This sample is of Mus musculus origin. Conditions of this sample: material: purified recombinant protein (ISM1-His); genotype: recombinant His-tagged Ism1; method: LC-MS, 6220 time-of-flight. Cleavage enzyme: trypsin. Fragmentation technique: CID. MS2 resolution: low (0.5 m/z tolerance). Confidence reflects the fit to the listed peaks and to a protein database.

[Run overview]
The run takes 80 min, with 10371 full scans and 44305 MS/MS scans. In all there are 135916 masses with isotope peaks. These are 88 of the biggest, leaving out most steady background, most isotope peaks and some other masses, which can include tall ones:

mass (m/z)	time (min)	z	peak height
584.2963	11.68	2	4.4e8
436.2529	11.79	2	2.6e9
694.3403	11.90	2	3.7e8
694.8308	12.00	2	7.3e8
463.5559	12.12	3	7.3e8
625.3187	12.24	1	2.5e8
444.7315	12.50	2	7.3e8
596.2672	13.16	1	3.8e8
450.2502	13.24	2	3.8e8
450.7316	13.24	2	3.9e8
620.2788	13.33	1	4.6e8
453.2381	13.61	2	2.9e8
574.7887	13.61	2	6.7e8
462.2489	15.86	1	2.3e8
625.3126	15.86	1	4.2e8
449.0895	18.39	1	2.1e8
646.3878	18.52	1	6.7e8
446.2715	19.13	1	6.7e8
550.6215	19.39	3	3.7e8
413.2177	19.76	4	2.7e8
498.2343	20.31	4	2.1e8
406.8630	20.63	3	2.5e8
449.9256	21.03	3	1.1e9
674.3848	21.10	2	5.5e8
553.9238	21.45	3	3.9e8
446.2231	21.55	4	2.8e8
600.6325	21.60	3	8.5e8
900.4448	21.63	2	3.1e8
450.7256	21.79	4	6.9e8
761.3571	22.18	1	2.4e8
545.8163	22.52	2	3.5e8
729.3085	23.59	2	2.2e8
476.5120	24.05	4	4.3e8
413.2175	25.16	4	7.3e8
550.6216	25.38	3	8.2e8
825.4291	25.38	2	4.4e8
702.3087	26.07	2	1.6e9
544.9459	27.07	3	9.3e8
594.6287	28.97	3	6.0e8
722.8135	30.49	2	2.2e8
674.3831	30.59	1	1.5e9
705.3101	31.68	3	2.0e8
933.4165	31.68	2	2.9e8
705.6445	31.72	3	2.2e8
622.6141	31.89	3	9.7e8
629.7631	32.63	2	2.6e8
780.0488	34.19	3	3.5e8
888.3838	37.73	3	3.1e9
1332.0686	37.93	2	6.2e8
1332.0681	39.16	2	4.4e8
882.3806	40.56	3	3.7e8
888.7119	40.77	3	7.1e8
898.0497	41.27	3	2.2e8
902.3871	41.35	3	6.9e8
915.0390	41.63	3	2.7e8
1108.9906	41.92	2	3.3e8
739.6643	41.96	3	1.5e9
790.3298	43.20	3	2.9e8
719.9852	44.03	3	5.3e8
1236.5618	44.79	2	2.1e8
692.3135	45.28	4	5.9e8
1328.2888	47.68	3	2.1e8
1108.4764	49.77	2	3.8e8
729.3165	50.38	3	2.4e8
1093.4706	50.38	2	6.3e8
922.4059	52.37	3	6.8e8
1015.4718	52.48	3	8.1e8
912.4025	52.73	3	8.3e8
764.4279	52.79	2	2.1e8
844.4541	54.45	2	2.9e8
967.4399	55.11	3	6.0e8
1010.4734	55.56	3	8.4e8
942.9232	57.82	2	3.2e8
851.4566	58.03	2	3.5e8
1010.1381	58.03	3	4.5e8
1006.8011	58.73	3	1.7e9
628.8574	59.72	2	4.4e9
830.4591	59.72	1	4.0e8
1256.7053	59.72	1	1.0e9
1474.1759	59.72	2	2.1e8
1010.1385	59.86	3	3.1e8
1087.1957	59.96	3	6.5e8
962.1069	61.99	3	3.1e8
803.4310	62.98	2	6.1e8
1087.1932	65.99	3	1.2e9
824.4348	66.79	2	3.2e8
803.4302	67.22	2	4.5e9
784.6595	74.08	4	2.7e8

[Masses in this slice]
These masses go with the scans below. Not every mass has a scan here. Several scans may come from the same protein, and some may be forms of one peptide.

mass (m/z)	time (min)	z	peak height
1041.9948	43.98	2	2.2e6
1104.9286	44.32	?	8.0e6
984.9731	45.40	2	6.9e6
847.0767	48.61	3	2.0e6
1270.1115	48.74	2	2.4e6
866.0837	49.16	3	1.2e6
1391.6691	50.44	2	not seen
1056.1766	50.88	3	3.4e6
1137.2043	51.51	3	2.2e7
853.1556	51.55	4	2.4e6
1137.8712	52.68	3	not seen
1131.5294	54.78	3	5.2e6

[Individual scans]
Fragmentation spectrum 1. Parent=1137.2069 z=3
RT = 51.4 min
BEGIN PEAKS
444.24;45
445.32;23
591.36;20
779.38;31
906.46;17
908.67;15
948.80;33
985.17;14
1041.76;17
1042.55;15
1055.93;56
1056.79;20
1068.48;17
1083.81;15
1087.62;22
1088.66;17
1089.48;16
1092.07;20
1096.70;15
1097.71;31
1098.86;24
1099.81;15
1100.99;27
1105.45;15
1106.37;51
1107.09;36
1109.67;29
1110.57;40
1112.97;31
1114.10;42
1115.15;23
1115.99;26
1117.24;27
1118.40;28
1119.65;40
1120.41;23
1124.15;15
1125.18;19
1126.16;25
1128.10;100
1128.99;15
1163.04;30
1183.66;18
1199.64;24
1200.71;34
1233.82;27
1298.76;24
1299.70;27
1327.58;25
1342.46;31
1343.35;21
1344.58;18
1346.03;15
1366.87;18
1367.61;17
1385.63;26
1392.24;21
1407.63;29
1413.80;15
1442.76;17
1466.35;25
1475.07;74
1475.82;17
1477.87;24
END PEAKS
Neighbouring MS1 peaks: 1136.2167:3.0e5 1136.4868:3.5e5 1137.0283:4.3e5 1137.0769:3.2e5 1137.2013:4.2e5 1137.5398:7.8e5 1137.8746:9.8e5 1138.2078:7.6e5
Call: QDAAAGNVSGSQLQNNLNLESDSTSETSFPLSK
Confidence in the match: 0.90
Protein: a variant or close relative of Isthmin-1 (Ism1, A2ATD1)
Labelled peaks:
y(20)^2	1106.37
y(4)	444.24
b(22)^2	1114.10
b(19)^2	948.80
y(25)^2	1342.46
y(7)	779.38
y(21)^2	1163.04
y(13)	1385.63
b(14)	1327.58
b(13)	1199.64
y(24)^2 or y(12)	1298.76
y(5)	591.36
b(27)^2	1366.87
y(11)	1183.66
b(12)-18	1068.48
y(13)-18	1367.61
y(10)	1096.70
y(8)	908.67
y(18)^2	985.17

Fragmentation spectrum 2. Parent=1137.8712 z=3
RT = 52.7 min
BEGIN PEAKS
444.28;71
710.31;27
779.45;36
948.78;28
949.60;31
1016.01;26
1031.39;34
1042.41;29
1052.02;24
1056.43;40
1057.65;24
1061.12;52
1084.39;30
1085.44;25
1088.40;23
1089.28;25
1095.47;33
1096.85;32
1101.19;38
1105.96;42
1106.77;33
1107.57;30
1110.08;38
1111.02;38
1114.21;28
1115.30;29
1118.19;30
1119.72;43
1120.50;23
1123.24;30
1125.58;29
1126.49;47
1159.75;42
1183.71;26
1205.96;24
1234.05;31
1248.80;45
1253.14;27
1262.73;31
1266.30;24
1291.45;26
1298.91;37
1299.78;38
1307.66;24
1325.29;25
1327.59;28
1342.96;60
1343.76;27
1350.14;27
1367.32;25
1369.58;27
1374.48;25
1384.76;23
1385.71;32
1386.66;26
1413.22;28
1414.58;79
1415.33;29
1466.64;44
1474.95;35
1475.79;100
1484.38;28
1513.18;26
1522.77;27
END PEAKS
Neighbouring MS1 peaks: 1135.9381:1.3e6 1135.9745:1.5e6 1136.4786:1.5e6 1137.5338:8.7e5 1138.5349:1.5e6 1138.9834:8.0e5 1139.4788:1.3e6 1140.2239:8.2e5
Call: QDAAAGNVSGSQLQNNLNLESDSTSETSFPLSK with an M+2 precursor
Confidence in the match: 0.40
Competing matches: QDAAAGNVSGSQLQNN(+0.98)LNLESDSTSETSFPLSK with an M+1 precursor (confidence 0.15); QDAAAGNVSGSQLQNNLN(+0.98)LESDSTSETSFPLSK with an M+1 precursor (confidence 0.15); QDAAAGNVSGSQLQN(+0.98)NLNLESDSTSETSFPLSK with an M+1 precursor (confidence 0.10)
The 1 Da shift has two readings: isotope or deamidation.
Protein: a variant or close relative of Isthmin-1 (Ism1, A2ATD1)
Labelled peaks (top candidate):
y(4)	444.28
y(20)^2	1105.96
b(21)^2	1056.43
y(24)^2 or y(12)	1298.91
y(7)	779.45
b(29)-18^2	1474.95
y(10)	1096.85
y(13)	1385.71
y(19)^2	1042.41
b(22)^2	1114.21
b(19)^2	948.78
b(14)	1327.59
b(8)-17	710.31
y(29)^2	1513.18
y(13) isotope	1386.66
y(11)	1183.71

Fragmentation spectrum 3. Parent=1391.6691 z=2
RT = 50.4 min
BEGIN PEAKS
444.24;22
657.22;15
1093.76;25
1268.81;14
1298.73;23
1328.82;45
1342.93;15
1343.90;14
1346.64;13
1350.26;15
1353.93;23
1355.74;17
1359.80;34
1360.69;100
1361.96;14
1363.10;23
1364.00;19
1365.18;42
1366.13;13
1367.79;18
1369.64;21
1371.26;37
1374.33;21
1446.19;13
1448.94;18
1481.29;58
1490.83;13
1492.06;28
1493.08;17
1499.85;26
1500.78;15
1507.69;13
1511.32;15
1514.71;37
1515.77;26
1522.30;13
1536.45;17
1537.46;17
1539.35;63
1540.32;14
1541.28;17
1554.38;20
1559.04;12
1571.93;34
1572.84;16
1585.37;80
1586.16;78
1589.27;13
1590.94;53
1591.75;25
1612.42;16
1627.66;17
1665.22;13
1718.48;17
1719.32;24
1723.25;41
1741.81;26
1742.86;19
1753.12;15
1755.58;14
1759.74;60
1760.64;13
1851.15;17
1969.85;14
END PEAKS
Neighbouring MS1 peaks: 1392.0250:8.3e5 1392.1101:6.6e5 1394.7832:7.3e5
Call: VSGSQLQNNLNLESDSTSETSFPLSK
Confidence in the match: 0.60
Protein: a variant or close relative of Isthmin-1 (Ism1, A2ATD1), if the peptide is right
Labelled peaks:
y(14)	1514.71
y(16)	1741.81
y(14) isotope	1515.77
y(12) or y(24)^2	1298.73
y(4)	444.24
y(16) isotope	1742.86
y(15)	1627.66
b(12)	1268.81

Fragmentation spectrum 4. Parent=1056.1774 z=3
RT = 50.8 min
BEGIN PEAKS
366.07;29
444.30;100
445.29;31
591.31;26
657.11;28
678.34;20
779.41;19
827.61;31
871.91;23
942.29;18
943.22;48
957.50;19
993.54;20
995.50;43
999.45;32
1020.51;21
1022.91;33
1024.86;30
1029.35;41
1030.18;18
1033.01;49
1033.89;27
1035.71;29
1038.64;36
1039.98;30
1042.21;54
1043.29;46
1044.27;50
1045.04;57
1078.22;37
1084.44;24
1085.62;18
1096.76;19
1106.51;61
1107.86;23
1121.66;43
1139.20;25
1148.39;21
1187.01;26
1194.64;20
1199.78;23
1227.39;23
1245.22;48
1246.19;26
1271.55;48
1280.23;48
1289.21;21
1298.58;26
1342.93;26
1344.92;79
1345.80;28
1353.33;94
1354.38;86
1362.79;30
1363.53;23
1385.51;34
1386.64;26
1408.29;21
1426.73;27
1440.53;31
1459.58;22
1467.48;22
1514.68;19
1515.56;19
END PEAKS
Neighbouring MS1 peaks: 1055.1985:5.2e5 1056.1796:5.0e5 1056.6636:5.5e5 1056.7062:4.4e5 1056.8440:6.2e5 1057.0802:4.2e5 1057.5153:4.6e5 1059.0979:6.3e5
Relative to scan 1, this peptide measures about 243.09 Da lighter. Recurring here: scan 1's y(4), y(5), y(7), y(13) and y(20)^2. Shifted by that mass, divided by the ion's charge: scan 1's b(14) to 1084.44 (b(12) here), b(27)^2 to 1245.22 (b(25)^2 here).
Call: AAAGNVSGSQLQNNLNLESDSTSETSFPLSK
Confidence in the match: 0.90
Protein: a variant or close relative of Isthmin-1 (Ism1, A2ATD1)
Labelled peaks:
y(4)	444.30
b(27)-18^2	1353.33
y(20)^2	1106.51
y(19)^2	1042.21
b(25)^2	1245.22
y(9)	995.50
y(13)	1385.51
y(4) isotope	445.29
y(12)	1298.58
y(13) isotope	1386.64
y(5)	591.31
b(12)	1084.44
b(29)^2	1467.48
y(6)	678.34
b(24)^2	1194.64
y(14) isotope	1515.56
y(14)	1514.68
y(7)	779.41
b(12) isotope	1085.62

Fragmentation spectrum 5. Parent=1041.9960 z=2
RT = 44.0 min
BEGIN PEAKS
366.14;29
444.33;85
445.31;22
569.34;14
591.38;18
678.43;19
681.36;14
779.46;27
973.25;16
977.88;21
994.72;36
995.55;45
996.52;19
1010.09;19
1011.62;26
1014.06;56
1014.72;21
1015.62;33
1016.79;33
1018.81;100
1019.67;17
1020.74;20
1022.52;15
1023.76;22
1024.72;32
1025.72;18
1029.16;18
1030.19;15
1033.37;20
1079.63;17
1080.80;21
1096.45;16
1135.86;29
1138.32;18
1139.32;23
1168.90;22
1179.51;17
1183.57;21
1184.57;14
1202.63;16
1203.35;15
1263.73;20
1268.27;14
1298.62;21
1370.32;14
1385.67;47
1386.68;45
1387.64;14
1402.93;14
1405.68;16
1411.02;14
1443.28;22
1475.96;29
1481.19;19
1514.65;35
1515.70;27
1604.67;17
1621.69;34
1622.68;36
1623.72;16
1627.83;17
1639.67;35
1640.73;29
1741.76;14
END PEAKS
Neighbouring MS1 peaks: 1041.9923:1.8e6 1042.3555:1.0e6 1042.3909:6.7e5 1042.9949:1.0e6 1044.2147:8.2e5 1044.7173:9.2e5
Against scan 4, this peptide measures about 1083.53 Da lighter. Recurring here: that scan's y(4), y(5), y(6), y(7), y(9), y(12), y(13) and y(14).
Call: NNLNLESDSTSETSFPLSK
Confidence in the match: 0.99
Protein: Isthmin-1 (Ism1, A2ATD1)
Labelled peaks:
y(4)	444.33
y(13)	1385.67
y(13) isotope	1386.68
y(9)	995.55
b(15)-18 isotope	1622.68
b(15)	1639.67
y(14)	1514.65
b(15)-18	1621.69
b(15) isotope	1640.73
y(14) isotope	1515.70
y(7)	779.46
y(4) isotope	445.31
y(11)	1183.57
y(12)	1298.62
y(9) isotope	996.52
y(6)	678.43
y(5)	591.38
y(15)	1627.83
y(10)	1096.45
b(13)	1405.68
y(16)	1741.76
b(6)-17	681.36
y(11) isotope	1184.57
b(5)	569.34

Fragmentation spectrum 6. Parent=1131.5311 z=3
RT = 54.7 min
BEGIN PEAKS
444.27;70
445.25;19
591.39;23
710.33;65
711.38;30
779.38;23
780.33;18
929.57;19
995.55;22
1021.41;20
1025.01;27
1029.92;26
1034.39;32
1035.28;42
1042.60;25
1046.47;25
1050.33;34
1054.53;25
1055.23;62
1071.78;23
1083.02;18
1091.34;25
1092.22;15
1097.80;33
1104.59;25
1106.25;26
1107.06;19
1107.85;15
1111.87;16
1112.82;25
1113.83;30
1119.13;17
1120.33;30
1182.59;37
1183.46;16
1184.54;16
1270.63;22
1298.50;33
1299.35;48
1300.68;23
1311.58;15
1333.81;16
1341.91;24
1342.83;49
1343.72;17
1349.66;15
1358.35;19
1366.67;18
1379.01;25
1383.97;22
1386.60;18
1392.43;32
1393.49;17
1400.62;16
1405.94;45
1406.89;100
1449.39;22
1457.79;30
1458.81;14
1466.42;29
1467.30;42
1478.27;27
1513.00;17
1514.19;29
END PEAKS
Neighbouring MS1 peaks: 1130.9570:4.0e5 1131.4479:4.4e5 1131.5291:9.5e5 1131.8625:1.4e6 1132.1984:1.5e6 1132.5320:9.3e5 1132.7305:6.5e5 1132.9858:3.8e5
Relative to scan 1, the neutral mass is about 17.03 Da lighter. The peaks in common include scan 1's y(4), y(5), y(7) and y(20)^2. Moved by the same mass, divided by the ion's charge: scan 1's b(13) to 1182.59, b(27)^2 to 1358.35.
Call: (-17.03)-QDAAAGNVSGSQLQNNLNLESDSTSETSFPLSK
Confidence in the match: 0.90
Protein: a variant or close relative of Isthmin-1 (Ism1, A2ATD1)
Labelled peaks:
y(4)	444.27
b(8)	710.33
b(13)	1182.59
y(12) or y(24)^2	1298.50
b(8) isotope	711.38
b(29)-18^2	1466.42
y(20)^2	1106.25
y(7)	779.38
y(5)	591.39
y(9)	995.55
b(27)^2	1358.35
y(4) isotope	445.25
y(29)^2	1513.00

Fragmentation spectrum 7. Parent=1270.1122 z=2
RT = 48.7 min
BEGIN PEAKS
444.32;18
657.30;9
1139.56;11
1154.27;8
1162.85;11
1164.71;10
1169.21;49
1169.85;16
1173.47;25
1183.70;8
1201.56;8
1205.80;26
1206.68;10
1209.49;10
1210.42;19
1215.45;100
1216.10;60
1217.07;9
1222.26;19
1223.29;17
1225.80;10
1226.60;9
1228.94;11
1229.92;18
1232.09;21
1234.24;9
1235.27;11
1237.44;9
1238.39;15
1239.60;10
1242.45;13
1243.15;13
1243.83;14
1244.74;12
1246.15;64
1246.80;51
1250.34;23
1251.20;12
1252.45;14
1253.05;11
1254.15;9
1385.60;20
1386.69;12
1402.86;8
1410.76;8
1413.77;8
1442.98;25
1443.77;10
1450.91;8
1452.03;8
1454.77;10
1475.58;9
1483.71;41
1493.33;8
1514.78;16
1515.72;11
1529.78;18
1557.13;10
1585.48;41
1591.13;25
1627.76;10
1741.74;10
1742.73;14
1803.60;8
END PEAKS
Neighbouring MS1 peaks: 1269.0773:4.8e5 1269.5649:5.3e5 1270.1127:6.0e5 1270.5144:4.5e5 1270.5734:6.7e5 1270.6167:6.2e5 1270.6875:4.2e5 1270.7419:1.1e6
Relative to scan 5, the neutral mass is about 456.23 Da heavier. Recurring here: scan 5's y(4), y(11), y(13), y(14), y(15) and y(16).
Call: SQLQNNLNLESDSTSETSFPLSK
Confidence in the match: 0.90
Protein: a variant or close relative of Isthmin-1 (Ism1, A2ATD1)
Labelled peaks:
y(13)	1385.60
y(4)	444.32
y(14)	1514.78
b(16)-18	1742.73
y(13) isotope	1386.69
y(21)^2	1162.85
y(14) isotope	1515.72
y(15)	1627.76
y(16)	1741.74
a(6)	657.30
y(11)	1183.70

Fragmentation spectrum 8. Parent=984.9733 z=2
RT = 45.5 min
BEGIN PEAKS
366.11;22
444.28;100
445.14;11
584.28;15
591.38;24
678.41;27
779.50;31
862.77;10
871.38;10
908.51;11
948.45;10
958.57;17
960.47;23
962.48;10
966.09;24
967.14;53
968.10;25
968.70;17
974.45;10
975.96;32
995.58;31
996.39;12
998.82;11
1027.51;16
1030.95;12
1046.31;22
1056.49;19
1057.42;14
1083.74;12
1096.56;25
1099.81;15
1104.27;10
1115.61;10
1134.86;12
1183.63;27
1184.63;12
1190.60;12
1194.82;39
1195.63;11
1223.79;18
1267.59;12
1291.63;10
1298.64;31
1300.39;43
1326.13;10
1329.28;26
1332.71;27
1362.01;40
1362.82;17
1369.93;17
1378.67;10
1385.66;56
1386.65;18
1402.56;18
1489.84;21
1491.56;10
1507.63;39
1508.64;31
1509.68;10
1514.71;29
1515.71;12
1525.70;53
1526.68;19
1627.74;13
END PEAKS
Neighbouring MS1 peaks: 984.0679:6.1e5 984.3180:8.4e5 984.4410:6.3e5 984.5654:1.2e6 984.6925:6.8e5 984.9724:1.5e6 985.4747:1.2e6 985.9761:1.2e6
Relative to scan 5, the neutral mass is about 114.05 Da lighter. Recurring here: scan 5's y(7), y(9), y(10), y(11), y(12), y(13), y(14) and y(15). Moved by the same mass: scan 5's b(13) to 1291.63 (b(12) here), b(15) to 1525.70 (b(14) here).
Call: NLNLESDSTSETSFPLSK
Confidence in the match: 0.99
Protein: Isthmin-1 (Ism1, A2ATD1)
Labelled peaks:
y(4)	444.28
y(13)	1385.66
b(14)	1525.70
b(14)-18	1507.63
precursor-18^2	975.96
y(12)	1298.64
b(14)-18 isotope	1508.64
y(9)	995.58
y(7)	779.50
y(14)	1514.71
y(11)	1183.63
y(6)	678.41
y(10)	1096.56
y(5)	591.38
b(14) isotope	1526.68
y(13) isotope	1386.65
b(5)	584.28
y(15)	1627.74
y(9) isotope	996.39
b(11)	1190.60
y(11) isotope	1184.63
y(14) isotope	1515.71
y(4) isotope	445.14
y(8)	908.51
b(12)	1291.63
b(9)	974.45
b(13)	1378.67
y(16)^2	871.38

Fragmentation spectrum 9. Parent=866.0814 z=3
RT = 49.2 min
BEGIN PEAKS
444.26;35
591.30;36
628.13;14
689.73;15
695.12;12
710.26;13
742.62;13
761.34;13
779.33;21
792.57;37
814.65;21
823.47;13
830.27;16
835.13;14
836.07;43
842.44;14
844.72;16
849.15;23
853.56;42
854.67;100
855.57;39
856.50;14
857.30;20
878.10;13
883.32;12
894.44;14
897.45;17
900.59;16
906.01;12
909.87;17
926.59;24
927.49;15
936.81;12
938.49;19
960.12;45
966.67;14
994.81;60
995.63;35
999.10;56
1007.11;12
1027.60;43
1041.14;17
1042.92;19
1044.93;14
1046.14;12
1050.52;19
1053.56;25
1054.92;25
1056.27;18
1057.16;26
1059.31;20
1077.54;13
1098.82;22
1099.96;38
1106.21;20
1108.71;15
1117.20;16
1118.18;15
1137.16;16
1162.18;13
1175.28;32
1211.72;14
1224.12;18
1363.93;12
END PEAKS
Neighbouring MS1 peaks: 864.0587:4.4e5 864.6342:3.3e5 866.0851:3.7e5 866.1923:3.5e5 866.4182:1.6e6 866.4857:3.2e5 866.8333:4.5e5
Compared with scan 5, this peptide measures about 513.24 Da heavier. Recurring here: that scan's y(4), y(5) and y(7).
Call: GSQLQNNLNLESDSTSETSFPLSK
Confidence in the match: 0.90
Protein: a variant or close relative of Isthmin-1 (Ism1, A2ATD1)
Labelled peaks:
b(18)^2	960.12
b(16)-18^2	836.07
b(15)-18^2	792.57
y(5)	591.30
y(4)	444.26
y(15)^2	814.65
y(7)	779.33
y(20)^2	1106.21
b(17)-18^2	900.59
b(6)	628.13
b(11)	1211.72
y(7)-18	761.34

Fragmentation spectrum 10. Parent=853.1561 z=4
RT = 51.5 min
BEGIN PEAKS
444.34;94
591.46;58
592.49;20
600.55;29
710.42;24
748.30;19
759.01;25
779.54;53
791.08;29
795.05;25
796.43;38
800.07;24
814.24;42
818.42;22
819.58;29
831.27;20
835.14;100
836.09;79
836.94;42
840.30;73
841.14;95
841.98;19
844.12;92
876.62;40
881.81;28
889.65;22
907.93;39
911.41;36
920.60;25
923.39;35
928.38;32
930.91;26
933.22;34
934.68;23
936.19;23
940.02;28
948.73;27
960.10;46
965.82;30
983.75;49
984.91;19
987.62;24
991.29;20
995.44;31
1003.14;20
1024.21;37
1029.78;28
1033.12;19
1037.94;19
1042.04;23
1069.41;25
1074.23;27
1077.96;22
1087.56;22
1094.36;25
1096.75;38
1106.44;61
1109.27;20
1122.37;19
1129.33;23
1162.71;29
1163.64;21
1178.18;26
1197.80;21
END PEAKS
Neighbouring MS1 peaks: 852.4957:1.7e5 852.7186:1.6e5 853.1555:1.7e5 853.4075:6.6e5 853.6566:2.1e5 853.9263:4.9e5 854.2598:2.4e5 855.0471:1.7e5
The same neutral mass as scan 1, in a different charge state and at about the same time. Shared peaks include scan 1's b(19)^2, y(4), y(5), y(7), y(10), y(20)^2 and y(21)^2.
Call: QDAAAGNVSGSQLQNNLNLESDSTSETSFPLSK
Confidence in the match: 0.90
Protein: a variant or close relative of Isthmin-1 (Ism1, A2ATD1)
Labelled peaks:
b(17)^2	835.14
y(4)	444.34
y(20)^2	1106.44
y(5)	591.46
y(7)	779.54
y(10)	1096.75
b(9)-18	796.43
y(17)^2	928.38
y(9)	995.44
y(21)^2	1162.71
b(19)^2	948.73
b(8)-17	710.42
y(19)^2	1042.04
y(5) isotope	592.49

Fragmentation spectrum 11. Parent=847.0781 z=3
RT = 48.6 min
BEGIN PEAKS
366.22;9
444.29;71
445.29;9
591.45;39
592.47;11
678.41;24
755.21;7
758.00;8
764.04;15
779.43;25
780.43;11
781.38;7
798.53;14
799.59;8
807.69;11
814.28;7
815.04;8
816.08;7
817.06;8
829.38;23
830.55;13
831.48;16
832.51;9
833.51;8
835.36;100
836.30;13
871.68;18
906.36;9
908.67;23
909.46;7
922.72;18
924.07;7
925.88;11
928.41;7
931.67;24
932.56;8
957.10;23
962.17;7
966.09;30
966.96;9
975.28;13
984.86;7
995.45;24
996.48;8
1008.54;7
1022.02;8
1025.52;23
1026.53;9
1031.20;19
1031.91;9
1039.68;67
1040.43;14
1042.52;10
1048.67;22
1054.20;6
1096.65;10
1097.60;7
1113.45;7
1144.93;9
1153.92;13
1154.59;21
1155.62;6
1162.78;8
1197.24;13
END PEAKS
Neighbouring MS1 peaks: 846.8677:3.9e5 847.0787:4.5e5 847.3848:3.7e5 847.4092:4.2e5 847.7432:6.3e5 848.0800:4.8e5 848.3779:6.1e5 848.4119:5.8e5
Compared with scan 9, the neutral mass is about 57.01 Da lighter. The peaks in common include that scan's y(4), y(5), y(7) and y(15)^2. Moved by the same mass, divided by the ion's charge: scan 9's b(11) to 1154.59 (b(10) here), b(18)^2 to 931.67 (b(17)^2 here).
Call: SQLQNNLNLESDSTSETSFPLSK
Confidence in the match: 0.99
Protein: a variant or close relative of Isthmin-1 (Ism1, A2ATD1)
Labelled peaks:
y(4)	444.29
b(19)-18^2	1039.68
y(5)	591.45
b(18)-18^2	966.09
y(7)	779.43
b(17)^2	931.67
y(6)	678.41
y(9)	995.45
b(9)	1025.52
b(19)^2	1048.67
b(10)	1154.59
y(16)^2	871.68
b(14)-18^2	764.04
b(7)	798.53
b(22)^2	1197.24
b(18)^2	975.28
y(10)	1096.65
b(9) isotope	1026.53
y(4) isotope	445.29
y(9) isotope	996.48
y(21)^2	1162.78
y(14)^2	758.00
b(7) isotope	799.59
y(15)^2	814.28
y(18)^2	984.86
y(10) isotope	1097.60
b(9)-17	1008.54
b(10) isotope	1155.62

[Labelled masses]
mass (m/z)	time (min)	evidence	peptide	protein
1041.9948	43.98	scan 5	NNLNLESDSTSETSFPLSK	Ism1
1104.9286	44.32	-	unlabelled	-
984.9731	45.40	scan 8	NLNLESDSTSETSFPLSK	Ism1
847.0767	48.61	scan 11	SQLQNNLNLESDSTSETSFPLSK	a variant or close relative of Ism1
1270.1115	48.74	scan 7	SQLQNNLNLESDSTSETSFPLSK	a variant or close relative of Ism1
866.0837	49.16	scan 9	GSQLQNNLNLESDSTSETSFPLSK	a variant or close relative of Ism1
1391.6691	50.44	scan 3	VSGSQLQNNLNLESDSTSETSFPLSK (uncertain)	a variant or close relative of Ism1, if the peptide is right
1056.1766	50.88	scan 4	AAAGNVSGSQLQNNLNLESDSTSETSFPLSK	a variant or close relative of Ism1
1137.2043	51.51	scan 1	QDAAAGNVSGSQLQNNLNLESDSTSETSFPLSK	a variant or close relative of Ism1
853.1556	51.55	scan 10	QDAAAGNVSGSQLQNNLNLESDSTSETSFPLSK	a variant or close relative of Ism1
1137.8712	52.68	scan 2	QDAAAGNVSGSQLQNNLNLESDSTSETSFPLSK with an M+2 precursor (uncertain)	a variant or close relative of Ism1
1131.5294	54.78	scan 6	(-17.03)-QDAAAGNVSGSQLQNNLNLESDSTSETSFPLSK	a variant or close relative of Ism1

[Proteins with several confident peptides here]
- Scans 1, 2, 4, 5, 6, 7, 8, 9, 10 and 11: 6 peptides of Isthmin-1 (Ism1, A2ATD1) or of its close relatives. Scan 3 may belong here too.